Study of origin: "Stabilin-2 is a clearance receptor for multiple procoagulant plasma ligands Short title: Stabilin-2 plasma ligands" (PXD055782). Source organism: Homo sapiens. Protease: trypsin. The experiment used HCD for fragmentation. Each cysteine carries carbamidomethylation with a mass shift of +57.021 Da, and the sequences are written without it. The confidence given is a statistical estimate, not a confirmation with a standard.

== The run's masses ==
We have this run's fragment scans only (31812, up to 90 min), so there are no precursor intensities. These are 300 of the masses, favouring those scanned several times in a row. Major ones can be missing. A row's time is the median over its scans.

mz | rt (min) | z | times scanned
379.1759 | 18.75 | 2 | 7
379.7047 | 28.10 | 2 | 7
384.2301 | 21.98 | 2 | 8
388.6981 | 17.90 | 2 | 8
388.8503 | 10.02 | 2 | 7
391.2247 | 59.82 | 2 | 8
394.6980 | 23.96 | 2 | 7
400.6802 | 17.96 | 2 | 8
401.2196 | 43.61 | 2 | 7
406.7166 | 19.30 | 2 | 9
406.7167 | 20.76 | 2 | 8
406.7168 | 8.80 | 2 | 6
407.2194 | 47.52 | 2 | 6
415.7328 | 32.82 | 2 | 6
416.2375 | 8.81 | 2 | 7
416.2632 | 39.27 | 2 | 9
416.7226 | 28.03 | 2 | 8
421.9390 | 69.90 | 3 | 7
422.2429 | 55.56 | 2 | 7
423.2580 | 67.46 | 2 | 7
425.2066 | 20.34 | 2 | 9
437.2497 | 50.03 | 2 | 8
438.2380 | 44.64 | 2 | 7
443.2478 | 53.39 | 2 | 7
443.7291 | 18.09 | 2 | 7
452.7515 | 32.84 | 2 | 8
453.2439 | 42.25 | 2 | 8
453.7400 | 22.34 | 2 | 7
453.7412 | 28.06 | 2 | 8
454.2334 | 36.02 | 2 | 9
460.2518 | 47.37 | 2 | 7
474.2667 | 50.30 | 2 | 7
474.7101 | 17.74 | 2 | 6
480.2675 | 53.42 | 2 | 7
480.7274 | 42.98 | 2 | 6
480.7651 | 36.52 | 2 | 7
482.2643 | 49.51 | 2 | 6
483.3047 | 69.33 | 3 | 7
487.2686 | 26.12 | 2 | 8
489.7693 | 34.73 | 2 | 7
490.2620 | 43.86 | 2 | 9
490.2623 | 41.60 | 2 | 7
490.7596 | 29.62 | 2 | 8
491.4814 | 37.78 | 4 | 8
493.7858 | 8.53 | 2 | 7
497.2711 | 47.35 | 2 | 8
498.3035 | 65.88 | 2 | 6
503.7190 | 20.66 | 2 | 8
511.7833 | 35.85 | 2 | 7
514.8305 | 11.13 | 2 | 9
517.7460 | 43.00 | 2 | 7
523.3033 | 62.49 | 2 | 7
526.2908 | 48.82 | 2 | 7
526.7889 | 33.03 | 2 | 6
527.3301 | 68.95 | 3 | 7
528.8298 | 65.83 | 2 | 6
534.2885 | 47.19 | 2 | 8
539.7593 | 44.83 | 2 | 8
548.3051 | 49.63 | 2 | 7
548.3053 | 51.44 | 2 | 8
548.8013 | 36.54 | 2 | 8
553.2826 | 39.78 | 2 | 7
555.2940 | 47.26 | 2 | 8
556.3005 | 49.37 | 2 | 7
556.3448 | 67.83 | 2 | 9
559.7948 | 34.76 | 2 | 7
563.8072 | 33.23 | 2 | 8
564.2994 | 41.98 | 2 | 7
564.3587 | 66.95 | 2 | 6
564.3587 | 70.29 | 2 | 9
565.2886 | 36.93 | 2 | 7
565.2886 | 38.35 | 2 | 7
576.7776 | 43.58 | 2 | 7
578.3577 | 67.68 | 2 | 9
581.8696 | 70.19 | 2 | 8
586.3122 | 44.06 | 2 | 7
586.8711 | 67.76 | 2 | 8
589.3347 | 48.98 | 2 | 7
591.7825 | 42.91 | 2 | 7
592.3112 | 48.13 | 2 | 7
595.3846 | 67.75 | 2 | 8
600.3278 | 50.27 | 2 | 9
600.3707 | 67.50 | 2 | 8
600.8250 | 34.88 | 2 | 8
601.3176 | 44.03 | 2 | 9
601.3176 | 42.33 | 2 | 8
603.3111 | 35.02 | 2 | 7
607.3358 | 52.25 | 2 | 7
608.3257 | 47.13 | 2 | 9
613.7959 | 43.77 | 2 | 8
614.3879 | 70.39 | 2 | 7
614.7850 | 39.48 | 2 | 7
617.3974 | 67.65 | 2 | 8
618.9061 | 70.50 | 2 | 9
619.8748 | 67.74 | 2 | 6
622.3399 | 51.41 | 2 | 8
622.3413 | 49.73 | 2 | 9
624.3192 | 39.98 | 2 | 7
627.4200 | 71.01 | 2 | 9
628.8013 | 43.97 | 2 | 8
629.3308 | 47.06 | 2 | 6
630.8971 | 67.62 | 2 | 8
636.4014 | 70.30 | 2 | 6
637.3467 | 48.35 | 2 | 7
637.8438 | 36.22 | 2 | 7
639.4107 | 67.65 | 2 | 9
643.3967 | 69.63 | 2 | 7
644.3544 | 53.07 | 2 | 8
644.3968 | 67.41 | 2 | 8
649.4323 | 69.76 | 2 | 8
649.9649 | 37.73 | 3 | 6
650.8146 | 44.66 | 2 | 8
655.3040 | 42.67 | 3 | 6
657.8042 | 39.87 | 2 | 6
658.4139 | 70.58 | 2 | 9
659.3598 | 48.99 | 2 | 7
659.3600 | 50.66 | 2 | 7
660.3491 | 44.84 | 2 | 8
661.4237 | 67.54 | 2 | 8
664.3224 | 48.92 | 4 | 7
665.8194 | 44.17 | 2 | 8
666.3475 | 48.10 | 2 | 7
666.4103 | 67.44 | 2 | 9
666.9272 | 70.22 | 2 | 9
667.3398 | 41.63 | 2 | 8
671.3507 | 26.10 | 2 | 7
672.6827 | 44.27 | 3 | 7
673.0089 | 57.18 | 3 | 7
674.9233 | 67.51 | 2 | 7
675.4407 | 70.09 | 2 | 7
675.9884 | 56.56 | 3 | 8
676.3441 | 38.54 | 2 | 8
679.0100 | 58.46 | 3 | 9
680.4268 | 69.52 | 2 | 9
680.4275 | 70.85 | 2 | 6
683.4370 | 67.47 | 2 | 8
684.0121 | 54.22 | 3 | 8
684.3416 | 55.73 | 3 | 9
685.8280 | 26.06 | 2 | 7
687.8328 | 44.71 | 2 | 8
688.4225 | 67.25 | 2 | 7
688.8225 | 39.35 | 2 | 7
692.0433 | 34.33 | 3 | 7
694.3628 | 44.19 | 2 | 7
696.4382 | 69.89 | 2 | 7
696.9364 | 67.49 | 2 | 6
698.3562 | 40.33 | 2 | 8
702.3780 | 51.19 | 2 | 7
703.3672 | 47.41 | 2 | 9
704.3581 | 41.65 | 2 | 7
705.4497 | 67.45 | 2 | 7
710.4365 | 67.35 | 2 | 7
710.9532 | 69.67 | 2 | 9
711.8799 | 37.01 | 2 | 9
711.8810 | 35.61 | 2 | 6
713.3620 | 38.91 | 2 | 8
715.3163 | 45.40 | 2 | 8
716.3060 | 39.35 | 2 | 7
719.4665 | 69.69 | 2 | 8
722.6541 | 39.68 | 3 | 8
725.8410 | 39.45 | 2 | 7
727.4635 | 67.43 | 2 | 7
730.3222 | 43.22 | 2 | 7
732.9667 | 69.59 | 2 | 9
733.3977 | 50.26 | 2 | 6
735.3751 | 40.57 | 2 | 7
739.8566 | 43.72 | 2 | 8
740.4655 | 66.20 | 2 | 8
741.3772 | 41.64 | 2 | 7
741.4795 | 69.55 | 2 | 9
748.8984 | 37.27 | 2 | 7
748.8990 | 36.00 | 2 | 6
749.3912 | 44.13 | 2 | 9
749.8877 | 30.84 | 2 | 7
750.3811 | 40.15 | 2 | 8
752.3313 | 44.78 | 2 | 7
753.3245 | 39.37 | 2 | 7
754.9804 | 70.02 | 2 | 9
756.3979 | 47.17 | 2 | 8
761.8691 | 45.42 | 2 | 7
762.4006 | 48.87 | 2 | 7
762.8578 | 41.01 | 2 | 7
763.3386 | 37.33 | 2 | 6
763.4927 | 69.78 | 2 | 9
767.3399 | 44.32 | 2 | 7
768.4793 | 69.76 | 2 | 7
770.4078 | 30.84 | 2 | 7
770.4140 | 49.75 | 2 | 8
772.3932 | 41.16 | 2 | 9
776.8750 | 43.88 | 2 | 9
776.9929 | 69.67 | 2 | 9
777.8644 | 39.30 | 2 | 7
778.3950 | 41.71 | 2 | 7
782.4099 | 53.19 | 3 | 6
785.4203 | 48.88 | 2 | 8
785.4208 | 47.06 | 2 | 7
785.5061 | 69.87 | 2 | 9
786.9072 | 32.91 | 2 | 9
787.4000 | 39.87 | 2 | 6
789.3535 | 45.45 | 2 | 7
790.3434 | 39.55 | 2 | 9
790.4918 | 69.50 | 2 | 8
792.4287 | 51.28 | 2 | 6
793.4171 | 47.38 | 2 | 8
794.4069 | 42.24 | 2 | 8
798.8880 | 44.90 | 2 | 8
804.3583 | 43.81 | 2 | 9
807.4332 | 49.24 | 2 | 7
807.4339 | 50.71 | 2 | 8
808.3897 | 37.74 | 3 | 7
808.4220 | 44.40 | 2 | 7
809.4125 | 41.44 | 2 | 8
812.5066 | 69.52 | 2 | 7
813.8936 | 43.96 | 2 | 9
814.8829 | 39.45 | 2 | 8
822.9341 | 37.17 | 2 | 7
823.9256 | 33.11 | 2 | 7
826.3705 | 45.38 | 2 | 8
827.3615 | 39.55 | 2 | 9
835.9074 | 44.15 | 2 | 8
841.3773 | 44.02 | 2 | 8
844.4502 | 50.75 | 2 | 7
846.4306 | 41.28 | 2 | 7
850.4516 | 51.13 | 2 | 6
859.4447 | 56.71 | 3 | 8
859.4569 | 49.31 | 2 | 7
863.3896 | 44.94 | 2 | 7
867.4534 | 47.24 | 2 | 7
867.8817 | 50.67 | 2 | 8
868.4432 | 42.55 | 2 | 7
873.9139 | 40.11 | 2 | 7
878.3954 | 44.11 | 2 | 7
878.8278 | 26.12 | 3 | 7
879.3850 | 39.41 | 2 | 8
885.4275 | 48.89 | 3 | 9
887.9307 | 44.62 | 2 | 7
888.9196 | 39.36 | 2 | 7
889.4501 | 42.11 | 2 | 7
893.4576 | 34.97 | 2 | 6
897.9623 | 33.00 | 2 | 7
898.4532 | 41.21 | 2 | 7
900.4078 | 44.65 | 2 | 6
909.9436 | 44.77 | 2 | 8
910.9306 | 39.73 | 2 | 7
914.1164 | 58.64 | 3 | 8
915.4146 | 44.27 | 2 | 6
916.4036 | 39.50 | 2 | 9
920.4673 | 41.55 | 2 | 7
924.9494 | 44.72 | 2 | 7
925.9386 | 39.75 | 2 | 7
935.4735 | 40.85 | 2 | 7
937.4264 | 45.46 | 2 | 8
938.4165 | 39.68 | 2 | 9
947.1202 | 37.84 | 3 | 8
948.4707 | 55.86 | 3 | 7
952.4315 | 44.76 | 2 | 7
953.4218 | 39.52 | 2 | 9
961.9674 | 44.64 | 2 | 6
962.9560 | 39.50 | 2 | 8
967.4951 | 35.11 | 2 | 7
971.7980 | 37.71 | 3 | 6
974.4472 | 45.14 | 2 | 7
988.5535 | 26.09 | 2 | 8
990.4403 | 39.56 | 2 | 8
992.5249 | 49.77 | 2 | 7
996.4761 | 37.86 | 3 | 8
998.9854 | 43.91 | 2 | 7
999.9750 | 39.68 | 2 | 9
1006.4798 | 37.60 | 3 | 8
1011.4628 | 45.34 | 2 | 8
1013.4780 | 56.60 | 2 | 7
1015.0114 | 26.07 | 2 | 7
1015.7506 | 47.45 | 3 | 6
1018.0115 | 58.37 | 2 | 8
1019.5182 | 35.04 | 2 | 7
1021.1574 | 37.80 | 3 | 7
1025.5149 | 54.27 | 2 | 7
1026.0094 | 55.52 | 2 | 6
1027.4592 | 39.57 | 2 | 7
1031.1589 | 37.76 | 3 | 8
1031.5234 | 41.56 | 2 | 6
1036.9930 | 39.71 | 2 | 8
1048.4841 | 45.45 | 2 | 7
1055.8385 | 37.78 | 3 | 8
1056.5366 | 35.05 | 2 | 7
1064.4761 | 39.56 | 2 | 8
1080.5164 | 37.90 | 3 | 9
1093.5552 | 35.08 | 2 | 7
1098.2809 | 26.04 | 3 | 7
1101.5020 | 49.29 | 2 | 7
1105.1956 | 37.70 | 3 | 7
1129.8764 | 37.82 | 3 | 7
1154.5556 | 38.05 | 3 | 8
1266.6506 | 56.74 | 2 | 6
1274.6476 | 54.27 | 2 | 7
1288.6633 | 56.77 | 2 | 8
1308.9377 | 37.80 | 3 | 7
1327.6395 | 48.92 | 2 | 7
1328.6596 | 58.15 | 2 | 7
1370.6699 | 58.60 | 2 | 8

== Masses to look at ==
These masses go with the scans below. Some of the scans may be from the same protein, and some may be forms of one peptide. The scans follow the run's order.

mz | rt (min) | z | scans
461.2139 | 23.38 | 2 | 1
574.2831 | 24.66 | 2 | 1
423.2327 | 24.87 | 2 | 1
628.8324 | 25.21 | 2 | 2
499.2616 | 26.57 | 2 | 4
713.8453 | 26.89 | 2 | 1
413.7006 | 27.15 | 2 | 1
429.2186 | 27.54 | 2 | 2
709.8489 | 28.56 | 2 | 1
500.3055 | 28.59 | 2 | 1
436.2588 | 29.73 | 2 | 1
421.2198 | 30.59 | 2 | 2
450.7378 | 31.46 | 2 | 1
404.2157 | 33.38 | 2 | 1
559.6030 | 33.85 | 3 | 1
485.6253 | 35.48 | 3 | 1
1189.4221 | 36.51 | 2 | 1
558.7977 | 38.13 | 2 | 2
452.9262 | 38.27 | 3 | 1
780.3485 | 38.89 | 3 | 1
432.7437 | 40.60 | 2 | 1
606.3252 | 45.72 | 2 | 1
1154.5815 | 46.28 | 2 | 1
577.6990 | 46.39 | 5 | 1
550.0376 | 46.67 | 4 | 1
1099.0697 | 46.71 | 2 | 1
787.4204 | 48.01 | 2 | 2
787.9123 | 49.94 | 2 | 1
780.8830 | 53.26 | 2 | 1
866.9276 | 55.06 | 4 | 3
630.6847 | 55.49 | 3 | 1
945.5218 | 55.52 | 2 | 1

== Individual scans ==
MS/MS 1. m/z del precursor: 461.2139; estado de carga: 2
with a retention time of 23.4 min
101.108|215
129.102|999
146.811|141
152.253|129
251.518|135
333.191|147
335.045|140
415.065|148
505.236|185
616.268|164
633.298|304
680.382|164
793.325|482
Peptide: KCQGDASR
ID confidence: 99%
Annotated peaks: {"101.108": "a1+", "333.191": "y3+", "505.236": "y5+", "616.268": "y6-NH3+", "633.298": "y6+", "793.325": "y7+"}

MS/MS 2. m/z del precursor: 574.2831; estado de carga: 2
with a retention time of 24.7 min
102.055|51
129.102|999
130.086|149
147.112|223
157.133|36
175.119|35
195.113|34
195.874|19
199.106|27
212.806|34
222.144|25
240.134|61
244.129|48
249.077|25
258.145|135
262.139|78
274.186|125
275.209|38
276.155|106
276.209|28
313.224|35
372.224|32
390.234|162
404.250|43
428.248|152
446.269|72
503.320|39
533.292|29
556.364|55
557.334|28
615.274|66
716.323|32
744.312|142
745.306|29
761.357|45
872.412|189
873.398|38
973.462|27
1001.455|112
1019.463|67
Peptide: KDQEGGEEKK
ID confidence: 95%
Annotated peaks: {"102.055": "imm. E", "129.102": "y1-H2O+", "130.086": "y1-NH3+", "147.112": "y1+", "244.129": "b2+", "275.209": "y2+", "404.250": "y3+", "533.292": "y4+", "615.274": "b6+", "716.323": "a7+", "744.312": "b7+", "973.462": "a9+", "1001.455": "b9+", "1019.463": "y9+"}

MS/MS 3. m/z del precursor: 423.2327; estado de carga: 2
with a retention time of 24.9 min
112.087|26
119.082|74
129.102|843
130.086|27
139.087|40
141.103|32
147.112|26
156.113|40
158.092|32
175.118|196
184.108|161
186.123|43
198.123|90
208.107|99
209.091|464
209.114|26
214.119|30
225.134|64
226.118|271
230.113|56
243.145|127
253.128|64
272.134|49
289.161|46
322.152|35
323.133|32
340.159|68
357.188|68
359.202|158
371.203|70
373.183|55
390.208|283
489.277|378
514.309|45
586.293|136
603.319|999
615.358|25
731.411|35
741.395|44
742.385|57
Peptide: NKNVTNR
ID confidence: 99%
Annotated peaks: {"112.087": "imm. R-NH3", "158.092": "y1-NH3+", "175.118": "y1+", "186.123": "internal-NV-CO", "214.119": "internal-NV", "225.134": "b2-H2O+", "226.118": "b2-NH3+", "243.145": "b2+", "272.134": "y2-NH3+", "289.161": "y2+", "340.159": "b3-NH3+", "357.188": "b3+", "373.183": "y3-NH3+", "390.208": "y3+", "489.277": "y4+", "586.293": "y5-NH3+", "603.319": "y5+", "731.411": "y6+"}

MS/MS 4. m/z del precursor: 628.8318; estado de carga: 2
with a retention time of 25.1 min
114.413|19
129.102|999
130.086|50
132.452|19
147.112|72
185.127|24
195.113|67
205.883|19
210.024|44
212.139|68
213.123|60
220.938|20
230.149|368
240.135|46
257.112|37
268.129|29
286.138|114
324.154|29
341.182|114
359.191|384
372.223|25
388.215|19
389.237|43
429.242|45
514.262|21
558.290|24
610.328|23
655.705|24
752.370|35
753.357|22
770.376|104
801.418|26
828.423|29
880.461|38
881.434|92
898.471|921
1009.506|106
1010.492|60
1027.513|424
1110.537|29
Peptide: TKEPSREGPQK
ID confidence: 99%
Annotated peaks: {"129.102": "y1-H2O+", "130.086": "y1-NH3+", "147.112": "y1+", "212.139": "b2-H2O+", "213.123": "b2-NH3+", "230.149": "b2+", "341.182": "b3-H2O+", "359.191": "b3+", "372.223": "y3+", "429.242": "y4+", "514.262": "y9++", "558.290": "y5+", "801.418": "y7+", "828.423": "b7+", "880.461": "y8-H2O+", "898.471": "y8+", "1009.506": "y9-H2O+", "1010.492": "y9-NH3+", "1027.513": "y9+"}

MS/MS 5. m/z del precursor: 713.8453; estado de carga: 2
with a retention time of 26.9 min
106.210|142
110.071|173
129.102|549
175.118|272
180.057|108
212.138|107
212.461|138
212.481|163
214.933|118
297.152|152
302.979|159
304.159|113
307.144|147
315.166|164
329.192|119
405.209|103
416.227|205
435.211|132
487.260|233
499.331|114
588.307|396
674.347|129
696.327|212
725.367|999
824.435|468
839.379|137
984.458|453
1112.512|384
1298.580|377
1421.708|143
Peptide: KGEQCVHTASGPR
ID confidence: 99%
Annotated peaks: {"110.071": "imm. H", "175.118": "y1+", "297.152": "b3-H2O+", "315.166": "b3+", "329.192": "y3+", "416.227": "y4+", "487.260": "y5+", "588.307": "y6+", "725.367": "y7+", "824.435": "y8+", "839.379": "b7+", "984.458": "y9+", "1112.512": "y10+", "1298.580": "y12+"}

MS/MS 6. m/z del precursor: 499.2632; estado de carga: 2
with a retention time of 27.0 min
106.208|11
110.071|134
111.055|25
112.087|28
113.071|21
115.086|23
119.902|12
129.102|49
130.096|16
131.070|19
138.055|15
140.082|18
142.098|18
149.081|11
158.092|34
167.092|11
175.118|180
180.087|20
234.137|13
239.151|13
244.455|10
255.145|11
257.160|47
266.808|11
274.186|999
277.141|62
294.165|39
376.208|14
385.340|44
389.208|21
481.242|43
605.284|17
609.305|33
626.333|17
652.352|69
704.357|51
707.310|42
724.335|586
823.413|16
Peptide: HRVSEDVR
ID confidence: 99%
Annotated peaks: {"110.071": "imm. H", "112.087": "imm. R-NH3", "158.092": "y1-NH3+", "175.118": "y1+", "257.160": "y2-NH3+", "274.186": "y2+", "277.141": "b2-NH3+", "294.165": "b2+", "376.208": "b3-NH3+", "389.208": "y3+", "605.284": "y5+", "609.305": "b5+", "704.357": "y6+", "707.310": "b6-NH3+", "724.335": "b6+", "823.413": "b7+"}

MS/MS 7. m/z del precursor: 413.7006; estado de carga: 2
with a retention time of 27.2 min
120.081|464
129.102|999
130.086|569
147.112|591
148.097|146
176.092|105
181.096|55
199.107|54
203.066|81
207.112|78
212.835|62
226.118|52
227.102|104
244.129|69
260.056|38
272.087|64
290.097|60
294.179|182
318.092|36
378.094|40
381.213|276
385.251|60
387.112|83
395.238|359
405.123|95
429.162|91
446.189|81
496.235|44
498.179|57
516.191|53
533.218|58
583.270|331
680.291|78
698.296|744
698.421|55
Peptide: KDSDSFK
ID confidence: 99%
Annotated peaks: {"120.081": "imm. F", "129.102": "y1-H2O+", "130.086": "y1-NH3+", "147.112": "y1+", "203.066": "internal-DS", "226.118": "b2-H2O+", "227.102": "b2-NH3+", "244.129": "b2+", "272.087": "internal-SDS-H2O", "290.097": "internal-SDS", "294.179": "y2+", "318.092": "internal-DSD", "381.213": "y3+", "405.123": "internal-DSDS", "429.162": "b4-NH3+", "446.189": "b4+", "496.235": "y4+", "516.191": "b5-NH3+", "533.218": "b5+", "583.270": "y5+", "680.291": "b6+", "698.296": "y6+"}

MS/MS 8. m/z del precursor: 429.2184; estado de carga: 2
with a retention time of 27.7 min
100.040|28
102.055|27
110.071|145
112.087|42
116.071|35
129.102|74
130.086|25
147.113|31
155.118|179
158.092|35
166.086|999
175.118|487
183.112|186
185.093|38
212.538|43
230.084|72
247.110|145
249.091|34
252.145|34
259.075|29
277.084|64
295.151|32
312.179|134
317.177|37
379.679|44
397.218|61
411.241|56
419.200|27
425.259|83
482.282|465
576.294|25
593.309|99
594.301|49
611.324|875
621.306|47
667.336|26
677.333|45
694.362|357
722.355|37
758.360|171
Peptide: VM[Oxidation]EGLHR
ID confidence: 99%
Annotated peaks: {"102.055": "imm. E", "110.071": "imm. H", "112.087": "imm. R-NH3", "158.092": "y1-NH3+", "175.118": "y1+", "183.112": "b2-CH4SO+", "247.110": "b2+", "249.091": "internal-M[Oxidation]E-CO", "259.075": "internal-M[Oxidation]E-H2O", "277.084": "internal-M[Oxidation]E", "295.151": "y2-NH3+", "312.179": "y2+", "379.679": "y6++", "397.218": "p-CH4SO++", "425.259": "y3+", "482.282": "y4+", "593.309": "y5-H2O+", "594.301": "y5-NH3+", "611.324": "y5+", "694.362": "y6-CH4SO+", "758.360": "y6+"}

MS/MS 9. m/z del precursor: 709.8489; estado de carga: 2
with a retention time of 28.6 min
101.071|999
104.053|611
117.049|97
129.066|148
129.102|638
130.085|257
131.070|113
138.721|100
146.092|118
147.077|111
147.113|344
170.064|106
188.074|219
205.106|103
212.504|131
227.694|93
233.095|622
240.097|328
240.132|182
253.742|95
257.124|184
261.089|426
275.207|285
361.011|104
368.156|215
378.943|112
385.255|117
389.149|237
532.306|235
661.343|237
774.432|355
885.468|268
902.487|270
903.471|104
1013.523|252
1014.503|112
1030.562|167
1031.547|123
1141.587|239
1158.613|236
Peptide: MEQQQLEEQKK
ID confidence: 99%
Annotated peaks: {"101.071": "imm. Q", "104.053": "imm. M", "129.102": "y1-H2O+", "130.085": "y1-NH3+", "147.113": "y1+", "233.095": "a2+", "257.124": "internal-QQ", "261.089": "b2+", "275.207": "y2+", "385.255": "y3-H2O+", "389.149": "b3+", "532.306": "y4+", "661.343": "y5+", "774.432": "y6+", "885.468": "y7-NH3+", "902.487": "y7+", "1013.523": "y8-NH3+", "1030.562": "y8+", "1141.587": "y9-NH3+", "1158.613": "y9+"}

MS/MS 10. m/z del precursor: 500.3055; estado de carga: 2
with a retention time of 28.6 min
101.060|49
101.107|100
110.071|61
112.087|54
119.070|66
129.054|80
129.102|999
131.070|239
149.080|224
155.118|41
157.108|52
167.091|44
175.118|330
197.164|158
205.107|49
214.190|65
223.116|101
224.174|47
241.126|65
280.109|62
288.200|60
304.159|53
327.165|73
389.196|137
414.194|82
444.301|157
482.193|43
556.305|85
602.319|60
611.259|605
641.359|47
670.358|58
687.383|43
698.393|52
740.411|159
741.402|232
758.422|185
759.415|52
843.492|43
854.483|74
Peptide: KIAAGDRLR
ID confidence: 99%
Annotated peaks: {"101.107": "a1+", "112.087": "imm. R-NH3", "157.108": "y1-H2O+", "175.118": "y1+", "214.190": "a2+", "224.174": "b2-H2O+", "288.200": "y2+", "444.301": "y3+", "556.305": "b6+", "670.358": "y6-NH3+", "687.383": "y6+", "740.411": "y7-H2O+", "741.402": "y7-NH3+", "758.422": "y7+", "854.483": "y8-NH3+"}

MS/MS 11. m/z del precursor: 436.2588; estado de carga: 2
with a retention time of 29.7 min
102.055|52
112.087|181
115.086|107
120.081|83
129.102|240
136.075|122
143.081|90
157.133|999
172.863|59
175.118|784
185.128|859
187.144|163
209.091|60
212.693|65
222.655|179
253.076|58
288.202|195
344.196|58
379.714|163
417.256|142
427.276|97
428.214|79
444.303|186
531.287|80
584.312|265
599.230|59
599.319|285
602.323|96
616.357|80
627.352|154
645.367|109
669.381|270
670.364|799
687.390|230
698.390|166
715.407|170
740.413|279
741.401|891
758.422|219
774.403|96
Compared with scan 10, the neutral mass is about 128.09 Da lighter. The peaks in common include scan 10's y1+, y2+, y3+, y6+ and y7+. Shifted by that mass: scan 10's b6+ to 428.214 (b5+ here).
Peptide: IAAGDRLR
ID confidence: 99%
Annotated peaks: {"112.087": "imm. R-NH3", "115.086": "internal-AA-CO", "143.081": "internal-AA", "157.133": "a2+", "175.118": "y1+", "185.128": "b2+", "288.202": "y2+", "344.196": "y6++", "379.714": "y7++", "427.276": "y3-NH3+", "428.214": "b5+", "444.303": "y3+", "584.312": "b6+", "599.319": "y5-NH3+", "616.357": "y5+", "669.381": "y6-H2O+", "670.364": "y6-NH3+", "687.390": "y6+", "740.413": "y7-H2O+", "741.401": "y7-NH3+", "758.422": "y7+"}

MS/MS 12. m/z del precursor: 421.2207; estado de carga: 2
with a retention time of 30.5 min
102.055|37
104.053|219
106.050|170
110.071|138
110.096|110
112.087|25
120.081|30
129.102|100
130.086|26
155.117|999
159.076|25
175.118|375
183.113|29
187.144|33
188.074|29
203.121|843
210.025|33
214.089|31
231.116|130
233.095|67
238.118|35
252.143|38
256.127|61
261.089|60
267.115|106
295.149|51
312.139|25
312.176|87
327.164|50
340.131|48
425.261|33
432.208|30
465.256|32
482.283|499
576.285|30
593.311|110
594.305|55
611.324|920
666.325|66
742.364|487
Against scan 8, this peptide measures about 16.00 Da lighter. Recurring here: scan 8's y1+, y2+, y3+, y4+ and y5+. Moved by the same mass: scan 8's b2+ to 231.116, y6+ to 742.364.
Peptide: VMEGLHR
ID confidence: 99%
Annotated peaks: {"102.055": "imm. E", "104.053": "imm. M", "110.071": "imm. H", "112.087": "imm. R-NH3", "175.118": "y1+", "203.121": "a2+", "231.116": "b2+", "233.095": "internal-ME-CO", "261.089": "internal-ME", "295.149": "y2-NH3+", "312.176": "y2+", "425.261": "y3+", "465.256": "y4-NH3+", "482.283": "y4+", "593.311": "y5-H2O+", "611.324": "y5+", "742.364": "y6+"}

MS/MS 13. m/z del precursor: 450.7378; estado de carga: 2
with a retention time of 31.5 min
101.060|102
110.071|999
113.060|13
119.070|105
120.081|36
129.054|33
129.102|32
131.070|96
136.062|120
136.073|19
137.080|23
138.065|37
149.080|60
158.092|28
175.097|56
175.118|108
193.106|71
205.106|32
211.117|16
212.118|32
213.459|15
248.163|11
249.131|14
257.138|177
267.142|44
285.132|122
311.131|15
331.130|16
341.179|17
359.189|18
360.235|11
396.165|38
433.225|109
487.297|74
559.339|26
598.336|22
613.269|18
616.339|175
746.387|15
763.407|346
Peptide: HFEQALR
ID confidence: 99%
Annotated peaks: {"110.071": "imm. H", "120.081": "imm. F", "158.092": "y1-NH3+", "175.118": "y1+", "257.138": "a2+", "285.132": "b2+", "396.165": "b3-H2O+", "487.297": "y4+", "613.269": "b5+", "616.339": "y5+", "746.387": "y6-NH3+", "763.407": "y6+"}

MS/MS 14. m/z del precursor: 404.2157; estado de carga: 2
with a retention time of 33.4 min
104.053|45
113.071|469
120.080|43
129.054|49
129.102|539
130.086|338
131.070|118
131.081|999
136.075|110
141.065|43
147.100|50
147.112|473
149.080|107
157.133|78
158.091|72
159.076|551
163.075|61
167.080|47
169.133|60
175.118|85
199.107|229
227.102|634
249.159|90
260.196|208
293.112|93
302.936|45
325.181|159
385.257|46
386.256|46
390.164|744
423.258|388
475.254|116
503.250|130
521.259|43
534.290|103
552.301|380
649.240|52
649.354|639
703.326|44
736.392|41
Peptide: ASPEYLK
ID confidence: 99%
Annotated peaks: {"129.102": "y1-H2O+", "130.086": "y1-NH3+", "131.081": "a2+", "136.075": "imm. Y", "141.065": "b2-H2O+", "147.112": "y1+", "159.076": "b2+", "199.107": "internal-PE-CO", "227.102": "internal-PE", "260.196": "y2+", "293.112": "internal-EY", "325.181": "y5++", "390.164": "internal-PEY", "423.258": "y3+", "503.250": "internal-PEYL", "534.290": "y4-H2O+", "552.301": "y4+", "649.354": "y5+", "736.392": "y6+"}

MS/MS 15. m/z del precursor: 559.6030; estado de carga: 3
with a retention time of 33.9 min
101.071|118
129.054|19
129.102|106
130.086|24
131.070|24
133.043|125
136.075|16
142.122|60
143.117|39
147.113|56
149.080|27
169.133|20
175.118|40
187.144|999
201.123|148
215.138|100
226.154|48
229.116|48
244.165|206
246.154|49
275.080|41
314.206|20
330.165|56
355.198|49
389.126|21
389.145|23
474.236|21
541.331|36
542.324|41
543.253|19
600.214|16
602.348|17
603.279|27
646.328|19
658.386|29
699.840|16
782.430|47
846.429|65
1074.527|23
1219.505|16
Peptide: TIDLCNNPM[Oxidation]TKEPK
ID confidence: 99%
Annotated peaks: {"129.102": "y1-H2O+", "130.086": "y1-NH3+", "133.043": "imm. C(cam)", "147.113": "y1+", "187.144": "a2+", "201.123": "internal-ID-CO", "215.138": "b2+", "226.154": "y2-H2O+", "229.116": "internal-ID", "244.165": "y2+", "275.080": "internal-CN", "330.165": "b3+", "355.198": "y3-H2O+", "389.145": "internal-DLC", "474.236": "internal-PM[Oxidation]TK", "602.348": "y5+", "603.279": "b5+", "846.429": "y7+", "1074.527": "y9+"}

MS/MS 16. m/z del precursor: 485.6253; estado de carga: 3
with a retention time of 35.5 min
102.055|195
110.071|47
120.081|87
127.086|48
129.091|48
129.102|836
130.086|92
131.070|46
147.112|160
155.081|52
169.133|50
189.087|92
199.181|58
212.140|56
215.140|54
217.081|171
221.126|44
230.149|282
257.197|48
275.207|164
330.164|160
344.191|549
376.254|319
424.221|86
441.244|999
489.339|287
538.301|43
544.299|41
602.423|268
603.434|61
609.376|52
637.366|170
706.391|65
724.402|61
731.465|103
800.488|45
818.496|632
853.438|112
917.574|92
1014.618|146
Peptide: PSQKPLSITVRTK
ID confidence: 40%
Annotated peaks: {"129.102": "y1-H2O+", "130.086": "y1-NH3+", "147.112": "y1+", "221.126": "b4++", "230.149": "y2-H2O+", "344.191": "internal-SQK", "424.221": "b4-NH3+", "441.244": "b4+", "538.301": "b5+", "917.574": "y8+", "1014.618": "y9+"}

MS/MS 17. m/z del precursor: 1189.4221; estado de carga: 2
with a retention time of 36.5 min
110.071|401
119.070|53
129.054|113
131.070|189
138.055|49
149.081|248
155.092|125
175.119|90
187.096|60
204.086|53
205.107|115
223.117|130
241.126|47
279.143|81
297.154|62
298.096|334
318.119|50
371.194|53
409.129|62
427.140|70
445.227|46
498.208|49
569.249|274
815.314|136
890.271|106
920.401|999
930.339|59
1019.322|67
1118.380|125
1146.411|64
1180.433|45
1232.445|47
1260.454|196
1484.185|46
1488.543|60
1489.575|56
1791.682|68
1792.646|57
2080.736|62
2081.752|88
Peptide: HCECSTDEVNSEDMDAYCR
ID confidence: 99%
Annotated peaks: {"110.071": "imm. H", "175.119": "y1+", "298.096": "b2+", "318.119": "y2-NH3+", "409.129": "b3-H2O+", "427.140": "b3+", "498.208": "y3+", "569.249": "y4+", "815.314": "y6+", "890.271": "b7+", "930.339": "y7+", "1019.322": "b8+", "1118.380": "b9+", "1146.411": "y9+", "1180.433": "p-H2O++", "1232.445": "b10+", "1260.454": "y10+", "1791.682": "y15+", "2080.736": "y17+", "2081.752": "y17+ M+1"}

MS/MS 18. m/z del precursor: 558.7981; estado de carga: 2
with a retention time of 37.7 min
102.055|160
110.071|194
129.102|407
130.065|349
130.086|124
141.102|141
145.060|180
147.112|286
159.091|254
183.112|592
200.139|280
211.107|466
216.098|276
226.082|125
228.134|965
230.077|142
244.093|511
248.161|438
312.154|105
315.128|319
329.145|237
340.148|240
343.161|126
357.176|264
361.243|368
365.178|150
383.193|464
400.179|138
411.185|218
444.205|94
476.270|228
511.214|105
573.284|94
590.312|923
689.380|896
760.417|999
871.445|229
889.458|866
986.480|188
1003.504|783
Peptide: INEAVNDLTK
ID confidence: 99%
Annotated peaks: {"102.055": "imm. E", "129.102": "y1-H2O+", "130.086": "y1-NH3+", "147.112": "y1+", "200.139": "a2+", "211.107": "b2-NH3+", "216.098": "internal-NE-CO", "226.082": "internal-NE-H2O", "228.134": "b2+", "230.077": "internal-ND", "244.093": "internal-NE", "248.161": "y2+", "315.128": "internal-NEA", "329.145": "internal-VND", "340.148": "b3-NH3+", "343.161": "internal-NDL", "357.176": "b3+", "361.243": "y3+", "400.179": "internal-AVND", "411.185": "b4-NH3+", "444.205": "internal-NDLT", "476.270": "y4+", "573.284": "y5-NH3+", "590.312": "y5+", "689.380": "y6+", "760.417": "y7+", "871.445": "y8-H2O+", "889.458": "y8+", "986.480": "y9-NH3+", "1003.504": "y9+"}

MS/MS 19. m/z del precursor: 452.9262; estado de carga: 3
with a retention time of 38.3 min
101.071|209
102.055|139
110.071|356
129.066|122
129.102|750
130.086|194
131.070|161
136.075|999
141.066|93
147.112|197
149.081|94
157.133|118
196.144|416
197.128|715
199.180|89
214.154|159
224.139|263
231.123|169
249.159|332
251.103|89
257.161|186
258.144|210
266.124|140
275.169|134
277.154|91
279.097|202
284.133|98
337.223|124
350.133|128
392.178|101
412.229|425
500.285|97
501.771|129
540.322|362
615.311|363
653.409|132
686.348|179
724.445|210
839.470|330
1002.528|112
Peptide: QLLYDAIKHQK
ID confidence: 99%
Annotated peaks: {"101.071": "a1+", "110.071": "imm. H", "129.102": "y1-H2O+", "130.086": "y1-NH3+", "136.075": "imm. Y", "147.112": "y1+", "214.154": "a2+", "224.139": "b2-H2O+", "249.159": "internal-LY-CO", "251.103": "internal-YD-CO", "257.161": "y2-H2O+", "258.144": "y2-NH3+", "266.124": "internal-HQ", "275.169": "y2+", "277.154": "internal-LY", "279.097": "internal-YD", "337.223": "b3-H2O+", "350.133": "internal-YDA", "392.178": "internal-LYD", "412.229": "y3+", "500.285": "b4-H2O+", "501.771": "y8++", "540.322": "y4+", "615.311": "b5-H2O+", "653.409": "y5+", "686.348": "b6-H2O+", "724.445": "y6+", "839.470": "y7+", "1002.528": "y8+"}

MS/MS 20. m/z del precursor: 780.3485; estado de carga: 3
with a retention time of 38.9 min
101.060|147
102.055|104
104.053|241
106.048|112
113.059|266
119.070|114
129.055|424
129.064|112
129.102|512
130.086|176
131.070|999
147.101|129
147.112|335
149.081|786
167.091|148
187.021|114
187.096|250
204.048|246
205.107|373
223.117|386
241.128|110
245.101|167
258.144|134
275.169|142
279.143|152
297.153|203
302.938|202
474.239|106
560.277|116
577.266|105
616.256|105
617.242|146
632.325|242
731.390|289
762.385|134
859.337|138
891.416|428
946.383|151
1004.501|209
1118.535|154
Peptide: KENEDENSSSTNLCVEDLQK
ID confidence: 99%
Annotated peaks: {"102.055": "imm. E", "129.102": "y1-H2O+", "130.086": "y1-NH3+", "147.112": "y1+", "258.144": "b2+", "275.169": "y2+", "616.256": "b5+", "632.325": "y5+", "731.390": "y6+", "859.337": "b7+", "891.416": "y7+", "946.383": "b8+", "1004.501": "y8+", "1118.535": "y9+"}

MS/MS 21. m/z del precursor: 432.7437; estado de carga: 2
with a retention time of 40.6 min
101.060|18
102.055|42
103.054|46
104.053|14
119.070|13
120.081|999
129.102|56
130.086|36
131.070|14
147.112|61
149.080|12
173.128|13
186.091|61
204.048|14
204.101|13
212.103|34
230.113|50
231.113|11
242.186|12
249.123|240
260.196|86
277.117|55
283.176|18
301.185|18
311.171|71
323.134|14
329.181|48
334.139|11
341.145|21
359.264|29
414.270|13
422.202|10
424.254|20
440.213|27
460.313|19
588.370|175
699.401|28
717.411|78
Peptide: FEGATVLK
ID confidence: 99%
Annotated peaks: {"102.055": "imm. E", "120.081": "imm. F", "129.102": "y1-H2O+", "130.086": "y1-NH3+", "147.112": "y1+", "212.103": "internal-GAT-H2O", "230.113": "internal-GAT", "242.186": "y2-H2O+", "249.123": "a2+", "260.196": "y2+", "277.117": "b2+", "329.181": "internal-GATV", "334.139": "b3+", "359.264": "y3+", "460.313": "y4+", "588.370": "y6+", "699.401": "y7-H2O+", "717.411": "y7+"}

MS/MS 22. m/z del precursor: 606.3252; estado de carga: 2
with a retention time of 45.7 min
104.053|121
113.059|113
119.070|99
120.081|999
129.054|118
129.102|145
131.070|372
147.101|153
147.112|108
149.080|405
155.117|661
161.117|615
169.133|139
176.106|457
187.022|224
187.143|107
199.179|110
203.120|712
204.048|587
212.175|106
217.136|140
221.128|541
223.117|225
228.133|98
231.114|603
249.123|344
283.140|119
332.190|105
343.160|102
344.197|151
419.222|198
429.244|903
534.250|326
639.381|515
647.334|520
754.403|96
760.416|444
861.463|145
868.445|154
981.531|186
Peptide: VMLNDPLPGQK
ID confidence: 99%
Annotated peaks: {"104.053": "imm. M", "129.102": "y1-H2O+", "147.112": "y1+", "203.120": "a2+", "231.114": "b2+", "283.140": "internal-PGQ", "332.190": "y3+", "343.160": "internal-LND", "344.197": "b3+", "429.244": "y4+", "639.381": "y6+", "754.403": "y7+", "868.445": "y8+", "981.531": "y9+"}

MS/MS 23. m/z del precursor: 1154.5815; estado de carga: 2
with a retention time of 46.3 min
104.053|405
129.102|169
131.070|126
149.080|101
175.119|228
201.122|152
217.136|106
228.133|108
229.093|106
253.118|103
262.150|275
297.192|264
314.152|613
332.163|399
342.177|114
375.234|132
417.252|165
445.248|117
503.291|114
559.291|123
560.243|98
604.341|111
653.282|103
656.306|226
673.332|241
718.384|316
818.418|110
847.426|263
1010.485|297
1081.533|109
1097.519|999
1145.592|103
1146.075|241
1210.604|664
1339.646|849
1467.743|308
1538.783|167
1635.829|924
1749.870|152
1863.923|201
Peptide: ISMINNPAKEISYENTQISR
ID confidence: 99%
Annotated peaks: {"104.053": "imm. M", "175.119": "y1+", "201.122": "b2+", "228.133": "internal-IN", "229.093": "internal-NN", "262.150": "y2+", "297.192": "internal-PAK", "314.152": "b3-H2O+", "332.163": "b3+", "342.177": "internal-INN", "375.234": "y3+", "417.252": "a4+", "445.248": "b4+", "503.291": "y4+", "559.291": "b5+", "604.341": "y5+", "656.306": "b6-NH3+", "673.332": "b6+", "718.384": "y6+", "818.418": "y14++", "847.426": "y7+", "1010.485": "y8+", "1081.533": "b10-NH3+", "1097.519": "y9+", "1146.075": "p-NH3++", "1210.604": "y10+", "1339.646": "y11+", "1467.743": "y12+", "1538.783": "y13+", "1635.829": "y14+", "1749.870": "y15+", "1863.923": "y16+"}

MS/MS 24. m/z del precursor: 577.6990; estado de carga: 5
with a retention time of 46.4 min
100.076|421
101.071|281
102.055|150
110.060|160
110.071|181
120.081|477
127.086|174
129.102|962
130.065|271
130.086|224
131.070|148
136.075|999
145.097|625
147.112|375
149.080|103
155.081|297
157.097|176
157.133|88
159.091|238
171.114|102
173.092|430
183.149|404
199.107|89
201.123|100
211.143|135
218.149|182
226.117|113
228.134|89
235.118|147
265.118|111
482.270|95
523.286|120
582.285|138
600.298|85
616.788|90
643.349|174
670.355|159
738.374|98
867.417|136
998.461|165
Peptide: ATAGVEALQLVDREAKPHMESYNAGVK
ID confidence: 90%
Annotated peaks: {"101.071": "imm. Q", "102.055": "imm. E", "110.071": "imm. H", "129.102": "y1-H2O+", "130.086": "y1-NH3+", "136.075": "imm. Y", "145.097": "a2+", "147.112": "y1+", "155.081": "b2-H2O+", "157.097": "internal-GV", "173.092": "b2+", "226.117": "b3-H2O+", "228.134": "internal-AGV", "235.118": "internal-PH", "582.285": "b7-H2O+", "600.298": "b7+", "616.788": "y11++", "738.374": "y7+", "867.417": "y8+", "998.461": "y9+"}

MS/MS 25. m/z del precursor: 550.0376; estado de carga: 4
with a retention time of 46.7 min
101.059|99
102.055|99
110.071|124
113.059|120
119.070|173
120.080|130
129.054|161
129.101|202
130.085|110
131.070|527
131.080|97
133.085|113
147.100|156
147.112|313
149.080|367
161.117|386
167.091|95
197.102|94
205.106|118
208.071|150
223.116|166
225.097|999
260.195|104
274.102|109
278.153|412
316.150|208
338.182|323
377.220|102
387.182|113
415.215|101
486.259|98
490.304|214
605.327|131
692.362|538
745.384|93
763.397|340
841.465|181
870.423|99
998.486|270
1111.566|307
Peptide: SHIQQLRVEEDVASDLVMK
ID confidence: 99%
Annotated peaks: {"102.055": "imm. E", "110.071": "imm. H", "129.101": "y1-H2O+", "130.085": "y1-NH3+", "147.112": "y1+", "197.102": "a2+", "225.097": "b2+", "274.102": "internal-ASD", "278.153": "y2+", "316.150": "internal-SDL", "338.182": "b3+", "377.220": "y3+", "415.215": "internal-SDLV", "490.304": "y4+", "605.327": "y5+", "692.362": "y6+", "745.384": "y7-H2O+", "763.397": "y7+"}

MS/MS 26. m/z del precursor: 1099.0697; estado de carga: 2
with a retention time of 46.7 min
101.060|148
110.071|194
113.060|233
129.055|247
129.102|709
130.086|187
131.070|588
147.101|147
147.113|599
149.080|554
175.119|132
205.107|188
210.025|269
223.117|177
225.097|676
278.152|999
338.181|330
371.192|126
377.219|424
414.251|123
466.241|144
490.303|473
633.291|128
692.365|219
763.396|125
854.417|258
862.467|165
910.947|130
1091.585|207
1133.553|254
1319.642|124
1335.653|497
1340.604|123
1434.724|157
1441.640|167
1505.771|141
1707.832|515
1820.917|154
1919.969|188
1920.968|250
Same neutral mass as scan 25, in a different charge state and at about the same time. Recurring here: scan 25's b2+, b3+, y1+, y2+, y3+, y4+, y6+ and y7+.
Peptide: SHIQQLRVEEDVASDLVMK
ID confidence: 99%
Annotated peaks: {"110.071": "imm. H", "129.102": "y1-H2O+", "130.086": "y1-NH3+", "147.113": "y1+", "225.097": "b2+", "278.152": "y2+", "338.181": "b3+", "377.219": "y3+", "466.241": "b4+", "490.303": "y4+", "692.365": "y6+", "763.396": "y7+", "854.417": "b15++", "862.467": "y8+", "910.947": "b16++", "1091.585": "b9+", "1335.653": "b11+", "1434.724": "b12+", "1505.771": "b13+", "1707.832": "b15+", "1820.917": "b16+", "1919.969": "b17+", "1920.968": "b17+ M+1"}

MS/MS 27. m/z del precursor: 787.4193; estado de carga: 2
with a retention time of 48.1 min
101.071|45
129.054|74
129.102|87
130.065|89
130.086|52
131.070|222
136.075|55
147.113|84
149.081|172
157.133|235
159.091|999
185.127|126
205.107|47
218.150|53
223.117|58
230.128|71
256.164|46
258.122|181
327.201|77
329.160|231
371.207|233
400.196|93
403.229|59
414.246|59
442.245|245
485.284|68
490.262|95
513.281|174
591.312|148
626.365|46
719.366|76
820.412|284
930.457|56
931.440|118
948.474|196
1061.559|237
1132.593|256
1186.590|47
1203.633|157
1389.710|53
Peptide: AIWAALQTQTSNAAK
ID confidence: 99%
Annotated peaks: {"101.071": "imm. Q", "129.102": "y1-H2O+", "130.086": "y1-NH3+", "147.113": "y1+", "157.133": "a2+", "159.091": "imm. W", "185.127": "b2+", "218.150": "y2+", "230.128": "internal-WA-CO", "256.164": "internal-AAL", "258.122": "internal-WA", "329.160": "internal-WAA", "371.207": "b3+", "403.229": "y4+", "414.246": "a4+", "442.245": "b4+", "485.284": "a5+", "490.262": "y5+", "513.281": "b5+", "591.312": "y6+", "626.365": "b6+", "719.366": "y7+", "820.412": "y8+", "930.457": "y9-H2O+", "931.440": "y9-NH3+", "948.474": "y9+", "1061.559": "y10+", "1132.593": "y11+", "1203.633": "y12+", "1389.710": "y13+"}

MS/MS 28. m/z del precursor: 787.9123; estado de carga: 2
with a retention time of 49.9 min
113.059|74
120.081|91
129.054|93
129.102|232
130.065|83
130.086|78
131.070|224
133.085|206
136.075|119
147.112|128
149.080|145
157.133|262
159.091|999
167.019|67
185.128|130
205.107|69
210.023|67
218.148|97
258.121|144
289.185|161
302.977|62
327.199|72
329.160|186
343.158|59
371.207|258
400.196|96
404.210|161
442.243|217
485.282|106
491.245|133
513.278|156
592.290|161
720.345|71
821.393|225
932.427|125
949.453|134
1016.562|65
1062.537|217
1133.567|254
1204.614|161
Against scan 27, the neutral mass is about 0.99 Da heavier. Shared peaks include that scan's b2+, b3+, b4+, b5+, y1+ and y2+. Shifted by that mass: scan 27's y4+ to 404.210, y5+ to 491.245, y6+ to 592.290, y7+ to 720.345, y8+ to 821.393.
Peptide: AIWAALQTQTSN[Deamidated]AAK
ID confidence: 99%
Annotated peaks: {"129.102": "y1-H2O+", "130.086": "y1-NH3+", "147.112": "y1+", "157.133": "a2+", "159.091": "imm. W", "185.128": "b2+", "218.148": "y2+", "258.121": "internal-WA", "289.185": "y3+", "329.160": "internal-WAA", "371.207": "b3+", "404.210": "y4+", "442.243": "b4+", "485.282": "a5+", "491.245": "y5+", "513.278": "b5+", "592.290": "y6+", "720.345": "y7+", "821.393": "y8+", "932.427": "y9-NH3+", "949.453": "y9+", "1062.537": "y10+", "1133.567": "y11+", "1204.614": "y12+"}

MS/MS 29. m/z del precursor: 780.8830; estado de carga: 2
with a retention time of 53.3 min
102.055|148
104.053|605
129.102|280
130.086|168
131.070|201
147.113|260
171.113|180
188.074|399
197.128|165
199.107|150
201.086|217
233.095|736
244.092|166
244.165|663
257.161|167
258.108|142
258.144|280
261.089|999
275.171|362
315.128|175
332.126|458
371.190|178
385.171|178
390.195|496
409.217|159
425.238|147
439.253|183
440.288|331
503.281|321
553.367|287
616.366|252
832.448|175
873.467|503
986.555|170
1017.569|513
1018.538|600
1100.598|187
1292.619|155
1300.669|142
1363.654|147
Peptide: MEAENLEQLIDQK
ID confidence: 99%
Annotated peaks: {"102.055": "imm. E", "104.053": "imm. M", "129.102": "y1-H2O+", "130.086": "y1-NH3+", "147.113": "y1+", "201.086": "internal-EA", "233.095": "a2+", "244.092": "internal-EN", "257.161": "y2-H2O+", "258.108": "internal-EQ", "258.144": "y2-NH3+", "261.089": "b2+", "275.171": "y2+", "315.128": "internal-AEN", "332.126": "b3+", "371.190": "internal-LEQ", "390.195": "y3+", "503.281": "y4+", "616.366": "y5+", "873.467": "y7+", "986.555": "y8+", "1100.598": "y9+", "1300.669": "y11+"}

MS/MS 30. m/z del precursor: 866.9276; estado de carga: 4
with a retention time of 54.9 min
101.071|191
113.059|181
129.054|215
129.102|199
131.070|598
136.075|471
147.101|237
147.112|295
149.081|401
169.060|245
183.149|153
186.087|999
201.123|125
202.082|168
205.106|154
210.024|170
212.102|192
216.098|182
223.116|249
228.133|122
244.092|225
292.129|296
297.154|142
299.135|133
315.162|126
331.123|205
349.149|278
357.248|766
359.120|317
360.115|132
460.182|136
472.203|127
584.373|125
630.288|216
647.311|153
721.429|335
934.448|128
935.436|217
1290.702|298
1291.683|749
Peptide: GQYQGLSQDPNSLSNLDQDLPNNMIHQVPIK via the M+1 peak
ID confidence: 40%
Other possibilities: GQYQGLSQDPNSLSNLDQDLPN[Deamidated]NMIHQVPIK (confidence 20%); GQYQGLSQDPNSLSNLDQDLPNN[Deamidated]MIHQVPIK (confidence 20%)
Annotated peaks, assuming the first: {"101.071": "imm. Q", "129.102": "y1-H2O+", "136.075": "imm. Y", "147.112": "y1+", "169.060": "b2-NH3+", "186.087": "b2+", "201.123": "internal-LS", "202.082": "internal-NS", "212.102": "internal-PN", "216.098": "internal-SQ", "228.133": "internal-NL", "244.092": "internal-QD", "292.129": "internal-QY", "297.154": "internal-NSL-H2O", "299.135": "internal-PNS", "315.162": "internal-NSL", "331.123": "internal-SQD", "349.149": "b3+", "357.248": "y3+", "359.120": "internal-DQD", "460.182": "b4-NH3+", "472.203": "internal-LDQD", "584.373": "y5+", "630.288": "b6-NH3+", "647.311": "b6+", "721.429": "y6+", "1290.702": "y11+"}

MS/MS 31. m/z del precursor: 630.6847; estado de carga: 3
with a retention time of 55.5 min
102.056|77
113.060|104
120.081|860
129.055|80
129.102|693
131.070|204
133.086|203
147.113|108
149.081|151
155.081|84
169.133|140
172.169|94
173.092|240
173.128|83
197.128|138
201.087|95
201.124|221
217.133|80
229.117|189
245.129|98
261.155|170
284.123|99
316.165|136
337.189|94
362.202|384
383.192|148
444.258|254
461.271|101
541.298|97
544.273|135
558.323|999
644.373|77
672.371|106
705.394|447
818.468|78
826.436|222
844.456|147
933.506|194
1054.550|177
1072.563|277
Peptide: EATVKPFAIDIFPVTNK
ID confidence: 99%
Annotated peaks: {"102.056": "a1+", "120.081": "imm. F", "129.102": "y1-H2O+", "147.113": "y1+", "169.133": "internal-PV-CO", "173.092": "a2+", "173.128": "internal-TV-CO", "197.128": "internal-PV", "201.087": "b2+", "201.124": "internal-TV", "217.133": "internal-PF-CO", "229.117": "internal-ID", "245.129": "internal-PF", "261.155": "y2+", "284.123": "b3-H2O+", "316.165": "internal-PFA", "362.202": "y3+", "383.192": "b4-H2O+", "444.258": "internal-KPFA", "461.271": "y4+", "541.298": "y5-NH3+", "544.273": "internal-PFAID", "558.323": "y5+", "672.371": "y12-H2O++", "705.394": "y6+", "818.468": "y7+", "826.436": "b8-H2O+", "844.456": "b8+", "933.506": "y8+", "1054.550": "b10-H2O+", "1072.563": "b10+"}

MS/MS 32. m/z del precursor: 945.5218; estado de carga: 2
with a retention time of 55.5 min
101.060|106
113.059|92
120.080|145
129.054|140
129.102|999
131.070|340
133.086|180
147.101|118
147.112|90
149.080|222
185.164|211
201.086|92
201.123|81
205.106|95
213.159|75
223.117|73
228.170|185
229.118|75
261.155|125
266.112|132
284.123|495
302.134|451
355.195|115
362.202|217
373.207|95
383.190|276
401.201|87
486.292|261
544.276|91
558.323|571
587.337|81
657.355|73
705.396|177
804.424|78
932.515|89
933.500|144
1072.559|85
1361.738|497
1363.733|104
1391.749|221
The same neutral mass as scan 31, at another charge and at about the same time. Recurring here: that scan's b2+, b10+, y1+, y2+, y3+, y5+, y6+ and y8+.
Peptide: EATVKPFAIDIFPVTNK
ID confidence: 99%
Annotated peaks: {"120.080": "imm. F", "129.102": "y1-H2O+", "147.112": "y1+", "201.086": "b2+", "201.123": "internal-TV", "228.170": "internal-VK", "229.118": "internal-ID", "261.155": "y2+", "284.123": "b3-H2O+", "302.134": "b3+", "362.202": "y3+", "373.207": "a4+", "383.190": "b4-H2O+", "401.201": "b4+", "544.276": "internal-PFAID", "558.323": "y5+", "657.355": "internal-PFAIDI", "705.396": "y6+", "933.500": "y8+", "1072.559": "b10+", "1361.738": "y12+"}

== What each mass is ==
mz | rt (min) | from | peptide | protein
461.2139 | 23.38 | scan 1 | KCQGDASR | GLG1
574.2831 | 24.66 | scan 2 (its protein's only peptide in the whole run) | KDQEGGEEKK | DIAPH1 (rests on one peptide)
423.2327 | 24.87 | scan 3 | NKNVTNR | ITGB1
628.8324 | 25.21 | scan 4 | TKEPSREGPQK | UGGT1
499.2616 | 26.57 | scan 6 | HRVSEDVR | P3H2
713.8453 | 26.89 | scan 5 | KGEQCVHTASGPR | NOTCH2
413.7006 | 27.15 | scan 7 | KDSDSFK | ITGB1
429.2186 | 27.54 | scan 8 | VM[Oxidation]EGLHR | UGGT1
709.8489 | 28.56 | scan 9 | MEQQQLEEQKK | HELLS
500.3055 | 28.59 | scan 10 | KIAAGDRLR | UGGT1
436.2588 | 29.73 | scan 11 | IAAGDRLR | UGGT1
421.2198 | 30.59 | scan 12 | VMEGLHR | UGGT1
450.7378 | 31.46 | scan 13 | HFEQALR | P3H2
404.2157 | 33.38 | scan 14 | ASPEYLK | TTC13
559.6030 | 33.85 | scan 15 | TIDLCNNPM[Oxidation]TKEPK | UGGT1
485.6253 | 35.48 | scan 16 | PSQKPLSITVRTK (only a guess) | C3, if the peptide is right
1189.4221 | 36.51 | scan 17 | HCECSTDEVNSEDMDAYCR | ITGB1
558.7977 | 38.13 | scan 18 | INEAVNDLTK | TTC13
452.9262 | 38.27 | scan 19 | QLLYDAIKHQK | UGGT1
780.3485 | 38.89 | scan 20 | KENEDENSSSTNLCVEDLQK | HELLS
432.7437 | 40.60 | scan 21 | FEGATVLK | P3H2
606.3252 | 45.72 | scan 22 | VMLNDPLPGQK | TTC13
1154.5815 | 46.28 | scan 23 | ISMINNPAKEISYENTQISR | UGGT1
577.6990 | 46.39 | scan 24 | ATAGVEALQLVDREAKPHMESYNAGVK | P3H2
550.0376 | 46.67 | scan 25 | SHIQQLRVEEDVASDLVMK | UGGT1
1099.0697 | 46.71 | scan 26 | SHIQQLRVEEDVASDLVMK | UGGT1
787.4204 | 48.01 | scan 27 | AIWAALQTQTSNAAK | UGGT1
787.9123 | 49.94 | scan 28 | AIWAALQTQTSN[Deamidated]AAK | UGGT1
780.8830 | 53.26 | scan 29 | MEAENLEQLIDQK | LAMC1
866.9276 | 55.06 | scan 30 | GQYQGLSQDPNSLSNLDQDLPNNMIHQVPIK via the M+1 peak (only a guess) | UGGT1, if the peptide is right
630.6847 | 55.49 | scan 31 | EATVKPFAIDIFPVTNK | SUMF2
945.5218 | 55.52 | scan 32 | EATVKPFAIDIFPVTNK | SUMF2

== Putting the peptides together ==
- Scans 3, 7 and 17: 3 peptides of Integrin beta-1 (ITGB1, P05556). These scans cover residues 92-98, 438-444 and 499-517 of its 798 residues.
- Scans 4, 8, 10, 11, 12, 15, 19, 23, 25, 26, 27 and 28: 9 peptides of UDP-glucose:glycoprotein glucosyltransferase 1 (UGGT1, Q9NYU2). These scans cover residues 420-426, 776-786, 793-827, 931-949, 1427-1435, 1489-1502 and 1541-1551 of its 1555 residues. Scan 30 may belong here too.
- Scans 6, 13, 21 and 24: 4 peptides of Prolyl 3-hydroxylase 2 (P3H2, Q8IVL5). These scans cover residues 135-142, 193-219, 232-238 and 506-513 of its 708 residues.
- Scans 9 and 20: 2 peptides of Lymphoid-specific helicase (HELLS, Q9NRZ9). These scans cover residues 86-96 and 156-175 of its 838 residues.
- Scans 14, 18 and 22: 3 peptides of Tetratricopeptide repeat protein 13 (TTC13, Q8NBP0). These scans cover residues 232-241 and 411-428 of its 860 residues.